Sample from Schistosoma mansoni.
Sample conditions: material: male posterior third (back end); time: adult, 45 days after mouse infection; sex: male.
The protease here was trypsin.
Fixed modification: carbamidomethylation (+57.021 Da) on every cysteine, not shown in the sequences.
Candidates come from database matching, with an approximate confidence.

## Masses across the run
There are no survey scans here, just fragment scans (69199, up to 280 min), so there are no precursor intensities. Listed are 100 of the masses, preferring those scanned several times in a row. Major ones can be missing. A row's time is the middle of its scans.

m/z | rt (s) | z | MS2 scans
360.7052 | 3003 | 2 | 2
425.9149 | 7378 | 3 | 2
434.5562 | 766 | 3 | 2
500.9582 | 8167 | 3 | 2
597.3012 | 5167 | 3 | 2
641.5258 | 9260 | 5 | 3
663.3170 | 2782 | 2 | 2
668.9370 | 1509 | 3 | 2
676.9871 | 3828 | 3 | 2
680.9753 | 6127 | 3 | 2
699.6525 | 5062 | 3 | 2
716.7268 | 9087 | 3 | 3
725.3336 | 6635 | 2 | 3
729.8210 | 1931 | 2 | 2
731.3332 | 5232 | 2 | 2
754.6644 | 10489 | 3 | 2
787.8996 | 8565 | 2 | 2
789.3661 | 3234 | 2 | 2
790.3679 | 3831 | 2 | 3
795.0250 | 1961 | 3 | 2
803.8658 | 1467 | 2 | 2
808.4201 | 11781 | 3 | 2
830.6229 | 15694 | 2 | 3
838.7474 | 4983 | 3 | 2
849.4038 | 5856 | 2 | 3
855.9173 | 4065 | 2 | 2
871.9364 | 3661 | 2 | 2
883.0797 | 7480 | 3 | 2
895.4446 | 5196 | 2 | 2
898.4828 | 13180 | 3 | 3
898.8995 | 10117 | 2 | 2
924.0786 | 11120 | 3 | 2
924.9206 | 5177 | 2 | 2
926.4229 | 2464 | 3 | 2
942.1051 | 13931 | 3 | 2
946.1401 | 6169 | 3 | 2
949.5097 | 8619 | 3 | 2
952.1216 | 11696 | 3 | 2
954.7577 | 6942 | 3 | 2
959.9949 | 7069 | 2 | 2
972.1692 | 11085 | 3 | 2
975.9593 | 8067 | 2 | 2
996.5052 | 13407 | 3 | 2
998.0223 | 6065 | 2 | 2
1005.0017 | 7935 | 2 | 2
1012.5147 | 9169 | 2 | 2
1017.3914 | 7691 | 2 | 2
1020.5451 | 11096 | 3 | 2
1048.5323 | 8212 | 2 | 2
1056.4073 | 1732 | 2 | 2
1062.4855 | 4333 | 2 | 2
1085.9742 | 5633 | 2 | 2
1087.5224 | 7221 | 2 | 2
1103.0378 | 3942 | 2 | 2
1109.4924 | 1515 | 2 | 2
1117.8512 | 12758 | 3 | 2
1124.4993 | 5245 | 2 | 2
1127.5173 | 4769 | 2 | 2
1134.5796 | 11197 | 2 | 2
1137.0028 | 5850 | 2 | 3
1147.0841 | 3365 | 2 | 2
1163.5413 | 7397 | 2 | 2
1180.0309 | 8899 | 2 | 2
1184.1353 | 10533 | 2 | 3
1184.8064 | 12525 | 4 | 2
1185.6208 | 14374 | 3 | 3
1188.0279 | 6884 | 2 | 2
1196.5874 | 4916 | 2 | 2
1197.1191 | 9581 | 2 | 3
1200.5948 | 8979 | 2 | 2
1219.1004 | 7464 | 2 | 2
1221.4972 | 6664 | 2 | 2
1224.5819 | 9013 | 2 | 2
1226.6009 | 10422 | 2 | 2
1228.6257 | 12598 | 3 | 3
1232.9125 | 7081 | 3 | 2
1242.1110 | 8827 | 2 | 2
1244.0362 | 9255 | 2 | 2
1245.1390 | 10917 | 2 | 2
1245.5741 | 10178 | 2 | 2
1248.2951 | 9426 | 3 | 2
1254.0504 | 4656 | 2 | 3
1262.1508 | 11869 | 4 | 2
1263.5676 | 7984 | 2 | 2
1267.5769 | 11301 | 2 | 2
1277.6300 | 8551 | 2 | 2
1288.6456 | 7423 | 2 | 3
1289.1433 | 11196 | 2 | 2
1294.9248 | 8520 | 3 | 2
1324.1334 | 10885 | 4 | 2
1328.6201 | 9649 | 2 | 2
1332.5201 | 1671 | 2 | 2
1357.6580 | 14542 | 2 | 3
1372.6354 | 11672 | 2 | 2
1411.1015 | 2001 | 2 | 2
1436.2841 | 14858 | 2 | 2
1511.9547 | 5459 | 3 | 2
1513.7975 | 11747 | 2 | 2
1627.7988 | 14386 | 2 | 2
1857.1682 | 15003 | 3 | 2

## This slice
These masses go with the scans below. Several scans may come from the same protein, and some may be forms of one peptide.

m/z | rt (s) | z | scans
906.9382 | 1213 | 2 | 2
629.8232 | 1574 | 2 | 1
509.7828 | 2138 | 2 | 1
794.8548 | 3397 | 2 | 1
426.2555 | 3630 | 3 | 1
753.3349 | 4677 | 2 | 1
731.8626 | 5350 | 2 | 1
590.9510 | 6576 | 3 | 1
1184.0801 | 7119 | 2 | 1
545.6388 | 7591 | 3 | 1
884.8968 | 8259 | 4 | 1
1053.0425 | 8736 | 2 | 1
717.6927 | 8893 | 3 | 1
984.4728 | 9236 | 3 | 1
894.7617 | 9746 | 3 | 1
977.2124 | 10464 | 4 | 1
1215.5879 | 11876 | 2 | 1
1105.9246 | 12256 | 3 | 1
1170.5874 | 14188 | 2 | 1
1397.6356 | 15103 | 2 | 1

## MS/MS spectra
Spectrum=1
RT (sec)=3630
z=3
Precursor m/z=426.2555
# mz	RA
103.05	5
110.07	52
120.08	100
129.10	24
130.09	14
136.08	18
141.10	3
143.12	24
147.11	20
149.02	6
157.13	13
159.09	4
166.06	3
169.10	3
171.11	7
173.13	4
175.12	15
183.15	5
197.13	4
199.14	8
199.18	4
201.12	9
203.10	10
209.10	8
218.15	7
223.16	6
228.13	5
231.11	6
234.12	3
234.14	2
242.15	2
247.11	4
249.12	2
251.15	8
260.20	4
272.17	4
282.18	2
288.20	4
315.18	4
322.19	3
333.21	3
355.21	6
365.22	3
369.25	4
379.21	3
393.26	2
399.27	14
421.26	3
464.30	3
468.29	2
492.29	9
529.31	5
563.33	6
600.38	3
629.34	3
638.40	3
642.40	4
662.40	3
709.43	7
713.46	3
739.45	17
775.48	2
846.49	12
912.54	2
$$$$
Shortlist:
1. FGILHAAVIHAK (almost certain)
From: COP9 signalosome complex subunit 3 (A0A5K4FDN4)
Labelled peaks: 147.11 is y(1), 218.15 is y(2), 355.21 is y(3), 468.29 is y(4), 638.40 is y(6), 709.43 is y(7), 846.49 is y(8), 129.10 is y(1)-H2O, 130.09 is y(1)-NH3, 201.12 is y(2)-NH3, 143.12 is internal GI-CO, 171.11 is internal GI, 209.10 is internal HA, 223.16 is internal LH-CO, 242.15 is internal AAV, 251.15 is internal LH, 322.19 is internal LHA, 379.21 is internal HAAV, 421.26 is internal GILH, 110.07 is imm. H, 120.08 is imm. F

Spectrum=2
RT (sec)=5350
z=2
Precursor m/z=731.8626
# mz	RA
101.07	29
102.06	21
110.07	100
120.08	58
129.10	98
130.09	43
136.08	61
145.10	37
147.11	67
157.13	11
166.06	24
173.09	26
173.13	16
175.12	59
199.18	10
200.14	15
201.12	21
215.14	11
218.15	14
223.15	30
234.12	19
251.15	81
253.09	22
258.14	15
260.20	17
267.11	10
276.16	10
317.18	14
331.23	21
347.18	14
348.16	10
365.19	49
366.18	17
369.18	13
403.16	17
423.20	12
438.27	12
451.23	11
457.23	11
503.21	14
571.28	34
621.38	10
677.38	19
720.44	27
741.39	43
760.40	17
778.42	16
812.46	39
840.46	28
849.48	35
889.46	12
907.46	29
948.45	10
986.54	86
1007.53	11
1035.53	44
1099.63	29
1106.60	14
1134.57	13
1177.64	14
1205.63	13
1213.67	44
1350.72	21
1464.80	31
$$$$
Shortlist:
1. TAGSANALCELVEK (about even)
From: COP9 signalosome complex subunit 3 (A0A5K4FDN4), if the peptide is right
Labelled peaks: 147.11 is y(1), 276.16 is y(2), 173.09 is b(2), 129.10 is y(1)-H2O, 130.09 is y(1)-NH3, 258.14 is y(2)-H2O, 145.10 is a(2), 102.06 is imm. E
Another precursor seems to contribute: LHNIHEVFSVLR (2+, m/z 732.41): 175.12 is y(1), 251.15 is b(2), 365.19 is b(3), 720.44 is y(6), 849.48 is y(7), 986.54 is y(8), 1099.63 is y(9), 1213.67 is y(10), 1350.72 is y(11)

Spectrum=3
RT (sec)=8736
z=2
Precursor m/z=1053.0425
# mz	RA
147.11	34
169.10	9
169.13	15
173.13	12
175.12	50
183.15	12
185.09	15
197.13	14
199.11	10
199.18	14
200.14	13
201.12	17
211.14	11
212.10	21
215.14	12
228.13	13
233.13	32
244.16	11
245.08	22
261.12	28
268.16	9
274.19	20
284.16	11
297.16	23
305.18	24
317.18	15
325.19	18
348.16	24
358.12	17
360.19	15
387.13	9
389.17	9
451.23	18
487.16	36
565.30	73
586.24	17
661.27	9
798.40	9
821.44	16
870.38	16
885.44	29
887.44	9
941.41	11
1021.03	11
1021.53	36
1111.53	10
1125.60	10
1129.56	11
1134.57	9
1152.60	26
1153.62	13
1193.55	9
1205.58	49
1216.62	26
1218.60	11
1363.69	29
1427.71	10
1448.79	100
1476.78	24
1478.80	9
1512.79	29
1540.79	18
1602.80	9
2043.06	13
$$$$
Shortlist:
1. [Acetyl]-M[Oxidation]ERPLLSPFSPNLPYSAK (highly likely)
From: Putative signal recognition particle 19 kD protein (G4VIQ2)
Labelled peaks: 147.11 is y(1), 305.18 is y(3), 565.30 is y(5), 885.44 is b(7), 1129.56 is b(9), 1216.62 is b(10), 1427.71 is b(12), 1540.79 is b(13), 200.14 is y(2)-H2O, 201.12 is y(2)-NH3, 1152.60 is b(10)-CH4SO, 1476.78 is b(13)-CH4SO, 1512.79 is a(13)

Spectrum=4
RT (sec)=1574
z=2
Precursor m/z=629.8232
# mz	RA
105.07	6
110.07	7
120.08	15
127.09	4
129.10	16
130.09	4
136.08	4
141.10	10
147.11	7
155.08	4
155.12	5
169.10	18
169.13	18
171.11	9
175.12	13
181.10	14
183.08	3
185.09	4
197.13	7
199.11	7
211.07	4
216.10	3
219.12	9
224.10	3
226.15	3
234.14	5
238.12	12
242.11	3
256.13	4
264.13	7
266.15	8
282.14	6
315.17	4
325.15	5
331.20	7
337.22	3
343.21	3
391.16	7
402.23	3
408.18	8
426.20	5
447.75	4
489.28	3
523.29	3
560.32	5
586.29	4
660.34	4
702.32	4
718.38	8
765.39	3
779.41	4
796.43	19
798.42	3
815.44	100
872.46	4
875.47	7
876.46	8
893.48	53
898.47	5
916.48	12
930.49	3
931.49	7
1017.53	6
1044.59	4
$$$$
Shortlist:
1. SGPTTPSAATAAAR (almost certain)
From: Putative chromobox protein (G4VDS7)
Labelled peaks: 175.12 is y(1), 489.28 is y(5), 560.32 is y(6), 718.38 is y(8), 815.44 is y(9), 916.48 is y(10), 1017.53 is y(11), 242.11 is b(3), 898.47 is y(10)-H2O, 224.10 is b(3)-H2O, 325.15 is b(4)-H2O, 426.20 is b(5)-H2O, 238.12 is internal GPT-H2O, 256.13 is internal GPT, 315.17 is internal AATA

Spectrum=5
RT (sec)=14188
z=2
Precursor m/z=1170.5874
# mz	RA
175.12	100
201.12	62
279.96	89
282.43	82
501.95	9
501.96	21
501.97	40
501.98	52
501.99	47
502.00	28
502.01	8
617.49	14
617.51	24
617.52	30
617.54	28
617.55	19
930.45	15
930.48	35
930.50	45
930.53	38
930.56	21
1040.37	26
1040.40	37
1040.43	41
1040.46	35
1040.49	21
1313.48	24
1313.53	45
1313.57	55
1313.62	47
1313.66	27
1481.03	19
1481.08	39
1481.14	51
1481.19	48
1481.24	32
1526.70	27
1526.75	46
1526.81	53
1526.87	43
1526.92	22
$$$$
Shortlist: no reliable match

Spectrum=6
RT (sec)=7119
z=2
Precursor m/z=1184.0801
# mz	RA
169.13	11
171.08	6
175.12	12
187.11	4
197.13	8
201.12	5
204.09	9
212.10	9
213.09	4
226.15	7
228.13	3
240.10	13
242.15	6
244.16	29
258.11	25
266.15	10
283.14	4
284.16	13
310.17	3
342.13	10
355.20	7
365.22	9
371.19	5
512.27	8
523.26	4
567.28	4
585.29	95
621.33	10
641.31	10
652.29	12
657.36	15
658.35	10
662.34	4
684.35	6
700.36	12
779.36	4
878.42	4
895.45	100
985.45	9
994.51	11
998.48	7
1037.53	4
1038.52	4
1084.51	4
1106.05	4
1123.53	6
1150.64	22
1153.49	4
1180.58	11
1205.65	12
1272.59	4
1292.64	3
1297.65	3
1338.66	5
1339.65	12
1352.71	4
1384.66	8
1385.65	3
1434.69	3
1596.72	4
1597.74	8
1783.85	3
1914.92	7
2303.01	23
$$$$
Shortlist:
1. TSSIPVSVEESAGEVPNVPDEPK (highly likely)
From: Putative chromobox protein (G4VDS7)
Labelled peaks: 244.16 is y(2), 585.29 is y(5), 684.35 is y(6), 895.45 is y(8), 994.51 is y(9), 1180.58 is y(11), 1338.66 is y(13), 1596.72 is y(15), 226.15 is y(2)-H2O, 355.20 is y(3)-H2O, 567.28 is y(5)-H2O, 878.42 is y(8)-NH3, 1037.53 is y(20)-H2O++, 171.08 is b(2)-H2O, 258.11 is b(3)-H2O, 371.19 is b(4)-H2O, 169.13 is internal PV-CO, 187.11 is internal VS, 197.13 is internal PV, 201.12 is internal SI, 212.10 is internal PN, 213.09 is internal PD, 266.15 is internal PVS-H2O, 284.16 is internal PVS, 342.13 is internal PDE, 512.27 is internal PVSVE, 641.31 is internal PVSVEE, 652.29 is internal PNVPDE

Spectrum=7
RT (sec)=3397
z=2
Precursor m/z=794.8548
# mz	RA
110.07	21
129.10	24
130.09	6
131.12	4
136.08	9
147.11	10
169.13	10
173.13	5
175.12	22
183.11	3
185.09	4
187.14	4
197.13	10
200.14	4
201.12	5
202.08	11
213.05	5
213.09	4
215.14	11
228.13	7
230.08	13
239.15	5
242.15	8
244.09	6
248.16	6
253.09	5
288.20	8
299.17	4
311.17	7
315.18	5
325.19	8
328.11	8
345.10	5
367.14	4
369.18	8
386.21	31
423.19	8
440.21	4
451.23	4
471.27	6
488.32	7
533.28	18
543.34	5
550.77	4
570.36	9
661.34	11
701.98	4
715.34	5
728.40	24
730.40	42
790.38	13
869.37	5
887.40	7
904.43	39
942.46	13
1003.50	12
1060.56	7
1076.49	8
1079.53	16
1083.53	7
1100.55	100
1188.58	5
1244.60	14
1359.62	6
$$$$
Shortlist:
1. NDDGSPVNEQFPNR (almost certain)
From: Putative signal recognition particle 19 kD protein (G4VIQ2)
Labelled peaks: 175.12 is y(1), 386.21 is y(3), 533.28 is y(4), 661.34 is y(5), 790.38 is y(6), 904.43 is y(7), 1003.50 is y(8), 1100.55 is y(9), 550.77 is y(9)++, 1244.60 is y(11), 1359.62 is y(12), 230.08 is b(2), 345.10 is b(3), 369.18 is y(3)-NH3, 887.40 is y(7)-NH3, 1083.53 is y(9)-NH3, 213.05 is b(2)-NH3, 202.08 is a(2), 169.13 is internal PV-CO, 185.09 is internal SP, 197.13 is internal PV, 244.09 is internal NE, 311.17 is internal PVN, 440.21 is internal PVNE, 715.34 is internal PVNEQF

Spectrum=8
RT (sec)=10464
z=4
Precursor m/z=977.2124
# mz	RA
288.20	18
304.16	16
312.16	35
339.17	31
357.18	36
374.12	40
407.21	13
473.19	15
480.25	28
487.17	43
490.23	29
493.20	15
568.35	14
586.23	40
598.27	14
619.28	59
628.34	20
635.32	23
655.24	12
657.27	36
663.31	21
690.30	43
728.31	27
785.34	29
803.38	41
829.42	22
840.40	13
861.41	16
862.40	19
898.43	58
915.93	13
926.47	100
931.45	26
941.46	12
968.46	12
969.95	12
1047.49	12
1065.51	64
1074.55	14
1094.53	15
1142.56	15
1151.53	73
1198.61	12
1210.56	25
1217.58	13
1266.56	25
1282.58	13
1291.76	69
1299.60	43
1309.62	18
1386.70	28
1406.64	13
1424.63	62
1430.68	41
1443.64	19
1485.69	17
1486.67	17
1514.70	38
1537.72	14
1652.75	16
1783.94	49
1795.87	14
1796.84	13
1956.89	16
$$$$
Shortlist: unidentified

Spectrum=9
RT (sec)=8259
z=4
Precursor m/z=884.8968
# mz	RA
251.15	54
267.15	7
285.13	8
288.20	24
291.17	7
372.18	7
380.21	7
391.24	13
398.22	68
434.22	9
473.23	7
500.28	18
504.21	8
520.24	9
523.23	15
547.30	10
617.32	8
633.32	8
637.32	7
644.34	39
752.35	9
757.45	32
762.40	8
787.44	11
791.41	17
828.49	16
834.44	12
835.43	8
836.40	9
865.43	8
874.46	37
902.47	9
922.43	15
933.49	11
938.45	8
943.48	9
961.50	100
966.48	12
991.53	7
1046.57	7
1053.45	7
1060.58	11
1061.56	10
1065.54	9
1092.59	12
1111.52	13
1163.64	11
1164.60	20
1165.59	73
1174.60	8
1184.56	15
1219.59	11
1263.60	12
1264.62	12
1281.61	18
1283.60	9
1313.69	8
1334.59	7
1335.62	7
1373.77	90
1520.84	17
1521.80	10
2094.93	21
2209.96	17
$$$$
Shortlist:
1. GLAVFFDTYANQN[Deamidated]GEHSHEHPYVSAMINDGSK (more likely than not)
2. GLAVFFDTYAN[Deamidated]QNGEHSHEHPYVSAMINDGSK (less likely)
From: Vesicular integral-membrane protein vip36 (Mannose-binding lectin 2)-related (G4M103)
Labelled peaks (best match): 291.17 is y(3), 520.24 is y(5), 633.32 is y(6), 922.43 is y(9), 1184.56 is y(11), 1281.61 is y(12), 2094.93 is y(19), 2209.96 is y(20), 1263.60 is y(12)-H2O, 1334.59 is y(24)-H2O++

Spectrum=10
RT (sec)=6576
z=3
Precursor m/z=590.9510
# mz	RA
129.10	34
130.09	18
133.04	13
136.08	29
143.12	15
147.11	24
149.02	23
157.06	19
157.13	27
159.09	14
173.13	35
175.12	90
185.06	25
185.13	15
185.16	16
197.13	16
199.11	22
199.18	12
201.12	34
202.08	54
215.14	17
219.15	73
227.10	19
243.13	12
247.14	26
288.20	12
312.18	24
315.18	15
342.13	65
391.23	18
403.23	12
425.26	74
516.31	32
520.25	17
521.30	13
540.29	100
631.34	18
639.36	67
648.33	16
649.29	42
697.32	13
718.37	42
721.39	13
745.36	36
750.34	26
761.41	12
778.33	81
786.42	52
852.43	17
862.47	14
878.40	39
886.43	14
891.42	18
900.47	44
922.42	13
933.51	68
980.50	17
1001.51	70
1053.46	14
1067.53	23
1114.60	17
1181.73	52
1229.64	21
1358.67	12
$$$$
Shortlist:
1. SNNPEDLTNFVDLHR (almost certain)
From: COP9 signalosome complex subunit 3 (A0A5K4FDN4)
Labelled peaks: 175.12 is y(1), 312.18 is y(2), 425.26 is y(3), 540.29 is y(4), 639.36 is y(5), 786.42 is y(6), 900.47 is y(7), 1001.51 is y(8), 1114.60 is y(9), 1229.64 is y(10), 1358.67 is y(11), 202.08 is b(2), 185.06 is b(2)-NH3, 342.13 is internal PED

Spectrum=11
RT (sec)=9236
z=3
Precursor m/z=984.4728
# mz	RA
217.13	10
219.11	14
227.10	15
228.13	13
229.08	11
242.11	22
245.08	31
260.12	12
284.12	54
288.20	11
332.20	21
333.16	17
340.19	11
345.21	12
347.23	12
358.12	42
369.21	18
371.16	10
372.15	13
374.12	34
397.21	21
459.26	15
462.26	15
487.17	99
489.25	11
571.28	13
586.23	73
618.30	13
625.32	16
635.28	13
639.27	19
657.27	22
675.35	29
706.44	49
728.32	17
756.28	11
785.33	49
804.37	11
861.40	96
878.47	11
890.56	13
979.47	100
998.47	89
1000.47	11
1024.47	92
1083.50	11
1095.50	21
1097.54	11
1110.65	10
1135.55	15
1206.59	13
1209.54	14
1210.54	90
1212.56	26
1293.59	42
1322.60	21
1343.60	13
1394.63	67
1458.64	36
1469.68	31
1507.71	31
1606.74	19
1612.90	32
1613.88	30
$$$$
Shortlist:
1. AIFANIDQQSGTVHFLDDPEQYDSIK (highly likely)
From: COP9 signalosome complex subunit 3 (A0A5K4FDN4)
Labelled peaks: 347.23 is y(3), 462.26 is y(4), 625.32 is y(5), 979.47 is y(8), 1209.54 is y(10), 1322.60 is y(11), 1469.68 is y(12), 1606.74 is y(13), 332.20 is b(3), 1095.50 is y(19)-NH3++, 1394.63 is b(25)-NH3++

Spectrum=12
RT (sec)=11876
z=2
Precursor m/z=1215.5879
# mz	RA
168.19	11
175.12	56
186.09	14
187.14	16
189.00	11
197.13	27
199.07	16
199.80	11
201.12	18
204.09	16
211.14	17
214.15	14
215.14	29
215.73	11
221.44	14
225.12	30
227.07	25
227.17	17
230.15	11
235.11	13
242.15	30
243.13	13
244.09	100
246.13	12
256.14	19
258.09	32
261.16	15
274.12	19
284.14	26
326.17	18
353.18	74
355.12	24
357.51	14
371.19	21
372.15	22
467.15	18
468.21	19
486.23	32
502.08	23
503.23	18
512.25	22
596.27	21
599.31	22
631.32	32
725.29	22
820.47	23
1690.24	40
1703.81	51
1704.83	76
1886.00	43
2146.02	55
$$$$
Shortlist: unknown

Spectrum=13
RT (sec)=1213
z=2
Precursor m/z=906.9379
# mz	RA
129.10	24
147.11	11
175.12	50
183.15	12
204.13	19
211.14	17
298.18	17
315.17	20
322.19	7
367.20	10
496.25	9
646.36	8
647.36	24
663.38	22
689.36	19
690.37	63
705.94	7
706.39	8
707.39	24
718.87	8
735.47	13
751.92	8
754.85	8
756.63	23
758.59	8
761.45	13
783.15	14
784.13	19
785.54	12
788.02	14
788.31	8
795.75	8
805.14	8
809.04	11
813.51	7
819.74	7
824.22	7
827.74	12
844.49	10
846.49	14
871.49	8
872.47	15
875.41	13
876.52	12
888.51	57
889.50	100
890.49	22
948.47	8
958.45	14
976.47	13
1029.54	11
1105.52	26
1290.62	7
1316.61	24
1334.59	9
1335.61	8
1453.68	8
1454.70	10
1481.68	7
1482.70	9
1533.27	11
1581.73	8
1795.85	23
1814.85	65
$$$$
Shortlist:
1. RPATSSSSTTEQTFQGK (highly likely)
From: Putative signal recognition particle 19 kD protein (G4VIQ2)
Labelled peaks: 147.11 is y(1), 204.13 is y(2), 875.41 is b(9), 976.47 is b(10), 1105.52 is b(11), 1481.68 is b(14), 129.10 is y(1)-H2O, 315.17 is y(3)-NH3, 690.37 is y(6)-H2O, 496.25 is b(5)-NH3, 958.45 is b(10)-H2O, 1316.61 is b(13)-H2O

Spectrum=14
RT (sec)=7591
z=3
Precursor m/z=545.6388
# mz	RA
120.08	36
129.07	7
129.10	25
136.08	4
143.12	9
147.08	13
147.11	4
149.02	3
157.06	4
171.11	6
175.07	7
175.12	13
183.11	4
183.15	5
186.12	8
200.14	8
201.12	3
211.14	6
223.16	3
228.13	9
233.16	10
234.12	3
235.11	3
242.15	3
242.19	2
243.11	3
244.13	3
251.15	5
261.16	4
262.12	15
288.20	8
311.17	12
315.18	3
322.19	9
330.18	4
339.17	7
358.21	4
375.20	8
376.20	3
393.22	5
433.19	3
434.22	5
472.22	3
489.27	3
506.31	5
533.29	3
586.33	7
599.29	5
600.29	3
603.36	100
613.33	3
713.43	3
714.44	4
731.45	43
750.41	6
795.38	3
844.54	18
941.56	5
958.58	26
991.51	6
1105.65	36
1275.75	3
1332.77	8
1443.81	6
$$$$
Shortlist:
1. SSQGGIFNIKPLFAR (almost certain)
From: Vesicular integral-membrane protein vip36 (Mannose-binding lectin 2)-related (G4M103)
Labelled peaks: 175.12 is y(1), 393.22 is y(3), 506.31 is y(4), 603.36 is y(5), 731.45 is y(6), 844.54 is y(7), 958.58 is y(8), 1105.65 is y(9), 1275.75 is y(11), 1332.77 is y(12), 175.07 is b(2), 376.20 is y(3)-NH3, 586.33 is y(5)-NH3, 941.56 is y(8)-NH3, 1443.81 is y(13)-NH3, 157.06 is b(2)-H2O, 613.33 is b(12)-NH3++, 147.08 is a(2), 143.12 is internal GI-CO, 171.11 is internal GI, 183.15 is internal PL-CO, 200.14 is internal NI-CO, 211.14 is internal PL, 228.13 is internal NI, 233.16 is internal IF-CO, 234.12 is internal FN-CO, 242.19 is internal IK, 243.11 is internal QGG, 261.16 is internal IF, 262.12 is internal FN, 358.21 is internal PLF, 375.20 is internal IFN, 120.08 is imm. F

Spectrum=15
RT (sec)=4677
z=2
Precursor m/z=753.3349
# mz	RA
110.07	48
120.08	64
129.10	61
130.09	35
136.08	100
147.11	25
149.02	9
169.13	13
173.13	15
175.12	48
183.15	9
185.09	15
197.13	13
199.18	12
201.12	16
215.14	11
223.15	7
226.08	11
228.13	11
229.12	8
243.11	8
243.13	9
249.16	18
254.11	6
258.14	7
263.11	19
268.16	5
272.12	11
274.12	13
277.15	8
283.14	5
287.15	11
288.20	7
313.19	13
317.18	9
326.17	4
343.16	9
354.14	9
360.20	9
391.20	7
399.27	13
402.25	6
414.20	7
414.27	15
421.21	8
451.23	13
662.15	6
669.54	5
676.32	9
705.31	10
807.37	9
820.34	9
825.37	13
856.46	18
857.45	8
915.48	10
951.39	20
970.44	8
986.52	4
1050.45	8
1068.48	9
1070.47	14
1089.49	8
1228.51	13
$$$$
Shortlist:
1. NQSSPYQSYFER (highly likely)
From: Mucolipin, putative (A0A5K4EZ25)
Labelled peaks: 175.12 is y(1), 451.23 is y(3), 1089.49 is y(8), 243.11 is b(2), 226.08 is b(2)-NH3, 254.11 is internal SSP-H2O, 272.12 is internal SSP, 120.08 is imm. F, 136.08 is imm. Y

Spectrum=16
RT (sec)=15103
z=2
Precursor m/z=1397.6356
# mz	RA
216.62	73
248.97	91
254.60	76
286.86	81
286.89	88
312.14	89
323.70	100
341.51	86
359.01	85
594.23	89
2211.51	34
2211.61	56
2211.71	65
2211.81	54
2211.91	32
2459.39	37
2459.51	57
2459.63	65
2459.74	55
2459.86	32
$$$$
Shortlist: unidentified

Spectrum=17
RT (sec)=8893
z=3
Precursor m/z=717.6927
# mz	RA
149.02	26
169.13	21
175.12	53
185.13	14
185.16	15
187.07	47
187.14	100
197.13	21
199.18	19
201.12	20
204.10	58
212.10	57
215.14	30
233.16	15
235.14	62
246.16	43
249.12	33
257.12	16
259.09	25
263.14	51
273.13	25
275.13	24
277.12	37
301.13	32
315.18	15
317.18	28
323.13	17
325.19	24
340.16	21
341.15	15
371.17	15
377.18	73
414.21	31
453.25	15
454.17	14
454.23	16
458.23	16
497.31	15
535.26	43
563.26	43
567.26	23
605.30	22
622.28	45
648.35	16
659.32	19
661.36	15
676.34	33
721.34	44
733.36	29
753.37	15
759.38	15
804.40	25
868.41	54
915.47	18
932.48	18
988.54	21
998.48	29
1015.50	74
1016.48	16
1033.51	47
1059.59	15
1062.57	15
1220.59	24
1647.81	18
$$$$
Shortlist:
1. YKLDSPEPVFEIQFPDAR (highly likely)
From: Large ribosomal subunit protein mL38 (A0A3Q0KFR0)
Labelled peaks: 175.12 is y(1), 246.16 is y(2), 458.23 is y(4), 605.30 is y(5), 733.36 is y(6), 275.13 is b(2)-NH3

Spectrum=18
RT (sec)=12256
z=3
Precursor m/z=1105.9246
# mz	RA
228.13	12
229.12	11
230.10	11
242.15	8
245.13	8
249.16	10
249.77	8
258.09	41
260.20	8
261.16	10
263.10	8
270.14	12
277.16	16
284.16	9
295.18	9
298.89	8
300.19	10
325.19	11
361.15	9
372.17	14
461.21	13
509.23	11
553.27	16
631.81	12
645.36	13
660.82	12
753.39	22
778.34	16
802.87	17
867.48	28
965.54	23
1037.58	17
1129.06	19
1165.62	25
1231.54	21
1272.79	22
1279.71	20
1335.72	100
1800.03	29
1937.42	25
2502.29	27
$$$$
Shortlist: unassigned

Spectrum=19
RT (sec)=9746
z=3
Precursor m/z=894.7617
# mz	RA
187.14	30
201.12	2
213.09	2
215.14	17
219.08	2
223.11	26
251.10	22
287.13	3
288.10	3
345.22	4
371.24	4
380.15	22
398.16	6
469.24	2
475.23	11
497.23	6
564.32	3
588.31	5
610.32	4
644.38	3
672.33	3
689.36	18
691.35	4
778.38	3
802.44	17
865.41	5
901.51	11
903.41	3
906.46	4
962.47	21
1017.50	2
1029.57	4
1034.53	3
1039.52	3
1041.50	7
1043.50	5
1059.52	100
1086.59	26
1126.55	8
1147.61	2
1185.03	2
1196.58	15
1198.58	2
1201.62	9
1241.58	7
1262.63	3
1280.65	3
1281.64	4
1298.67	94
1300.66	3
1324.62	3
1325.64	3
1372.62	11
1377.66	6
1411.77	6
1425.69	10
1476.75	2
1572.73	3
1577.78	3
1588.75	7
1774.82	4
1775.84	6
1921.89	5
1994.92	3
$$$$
Shortlist:
1. TLVGDGFAFWYTQHPPSSGPAFGSR (almost certain)
From: Vesicular integral-membrane protein vip36 (Mannose-binding lectin 2)-related (G4M103)
Labelled peaks: 691.35 is y(7), 778.38 is y(8), 865.41 is y(9), 962.47 is y(10), 1059.52 is y(11), 1196.58 is y(12), 1324.62 is y(13), 1425.69 is y(14), 1588.75 is y(15), 1774.82 is y(16), 1921.89 is y(17), 1185.03 is y(22)++, 215.14 is b(2), 1041.50 is y(11)-H2O, 672.33 is b(7)-H2O, 187.14 is a(2), 497.23 is internal PSSGPA, 1325.64 is y(13) 13C

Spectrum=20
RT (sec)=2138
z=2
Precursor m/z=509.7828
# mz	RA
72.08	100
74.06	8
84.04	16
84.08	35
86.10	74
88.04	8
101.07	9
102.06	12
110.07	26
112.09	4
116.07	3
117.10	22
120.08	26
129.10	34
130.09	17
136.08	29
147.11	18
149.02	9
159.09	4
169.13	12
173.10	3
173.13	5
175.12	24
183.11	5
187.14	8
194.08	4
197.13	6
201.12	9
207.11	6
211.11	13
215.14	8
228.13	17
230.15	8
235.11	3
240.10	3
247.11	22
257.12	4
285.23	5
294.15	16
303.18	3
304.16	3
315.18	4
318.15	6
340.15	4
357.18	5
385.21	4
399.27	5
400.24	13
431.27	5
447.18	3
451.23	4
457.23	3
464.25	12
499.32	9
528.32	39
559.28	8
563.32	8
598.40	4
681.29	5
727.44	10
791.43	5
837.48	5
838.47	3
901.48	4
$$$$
Shortlist:
1. VQEVVGIM[Oxidation]K (almost certain)
From: Putative synaptobrevin (G4V9V4)
Labelled peaks: 147.11 is y(1), 294.15 is y(2), 464.25 is y(4), 563.32 is y(5), 791.43 is y(7), 228.13 is b(2), 357.18 is b(3), 129.10 is y(1)-H2O, 130.09 is y(1)-NH3, 230.15 is y(2)-CH4SO, 499.32 is y(5)-CH4SO, 598.40 is y(6)-CH4SO, 727.44 is y(7)-CH4SO, 901.48 is y(8)-H2O, 211.11 is b(2)-NH3, 340.15 is b(3)-NH3, 318.15 is internal GIM[Oxidation], 385.21 is internal EVVG, 72.08 is imm. V, 84.04 is imm. E-H2O, 84.08 is imm. K-NH3, 86.10 is imm. L/I, 101.07 is imm. Q, 102.06 is imm. E

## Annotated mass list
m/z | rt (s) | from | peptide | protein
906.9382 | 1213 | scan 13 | RPATSSSSTTEQTFQGK | Putative signal recognition particle 19 kD protein (G4VIQ2)
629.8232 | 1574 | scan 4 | SGPTTPSAATAAAR | Putative chromobox protein (G4VDS7)
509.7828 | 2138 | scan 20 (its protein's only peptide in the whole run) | VQEVVGIM[Oxidation]K | Putative synaptobrevin (G4V9V4) (rests on one peptide)
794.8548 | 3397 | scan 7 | NDDGSPVNEQFPNR | Putative signal recognition particle 19 kD protein (G4VIQ2)
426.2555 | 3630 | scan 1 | FGILHAAVIHAK | COP9 signalosome complex subunit 3 (A0A5K4FDN4)
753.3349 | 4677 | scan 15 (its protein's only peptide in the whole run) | NQSSPYQSYFER | Mucolipin, putative (A0A5K4EZ25) (rests on one peptide)
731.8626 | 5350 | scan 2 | TAGSANALCELVEK (uncertain) | COP9 signalosome complex subunit 3 (A0A5K4FDN4), if the peptide is right
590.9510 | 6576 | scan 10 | SNNPEDLTNFVDLHR | COP9 signalosome complex subunit 3 (A0A5K4FDN4)
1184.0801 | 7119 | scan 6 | TSSIPVSVEESAGEVPNVPDEPK | Putative chromobox protein (G4VDS7)
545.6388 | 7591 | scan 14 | SSQGGIFNIKPLFAR | Vesicular integral-membrane protein vip36 (Mannose-binding lectin 2)-related (G4M103)
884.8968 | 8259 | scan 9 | GLAVFFDTYANQN[Deamidated]GEHSHEHPYVSAMINDGSK (uncertain) | Vesicular integral-membrane protein vip36 (Mannose-binding lectin 2)-related (G4M103)
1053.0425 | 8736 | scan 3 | [Acetyl]-M[Oxidation]ERPLLSPFSPNLPYSAK | Putative signal recognition particle 19 kD protein (G4VIQ2)
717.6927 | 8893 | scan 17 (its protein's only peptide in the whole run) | YKLDSPEPVFEIQFPDAR | Large ribosomal subunit protein mL38 (A0A3Q0KFR0) (rests on one peptide)
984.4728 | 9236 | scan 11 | AIFANIDQQSGTVHFLDDPEQYDSIK | COP9 signalosome complex subunit 3 (A0A5K4FDN4)
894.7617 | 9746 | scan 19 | TLVGDGFAFWYTQHPPSSGPAFGSR | Vesicular integral-membrane protein vip36 (Mannose-binding lectin 2)-related (G4M103)
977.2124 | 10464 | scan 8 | unknown | -
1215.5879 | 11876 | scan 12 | unknown | -
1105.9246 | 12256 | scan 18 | unknown | -
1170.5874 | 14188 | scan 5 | unknown | -
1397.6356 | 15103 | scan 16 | unknown | -

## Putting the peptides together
- Scans 1, 10 and 11: 3 peptides of COP9 signalosome complex subunit 3 (A0A5K4FDN4). These scans cover residues 53-64, 270-284 and 347-372 of its 422 residues. Scan 2 may belong here too.
- Scans 3, 7 and 13: 3 peptides of Putative signal recognition particle 19 kD protein (G4VIQ2). These scans cover residues 1-18, 94-107 and 125-141 of its 148 residues.
- Scans 4 and 6: 2 peptides of Putative chromobox protein (G4VDS7). These scans cover residues 118-140 and 231-244 of its 245 residues.
- Scans 9, 14 and 19: 3 peptides of Vesicular integral-membrane protein vip36 (Mannose-binding lectin 2)-related (G4M103). These scans cover residues 55-69, 84-108 and 113-144 of its 308 residues.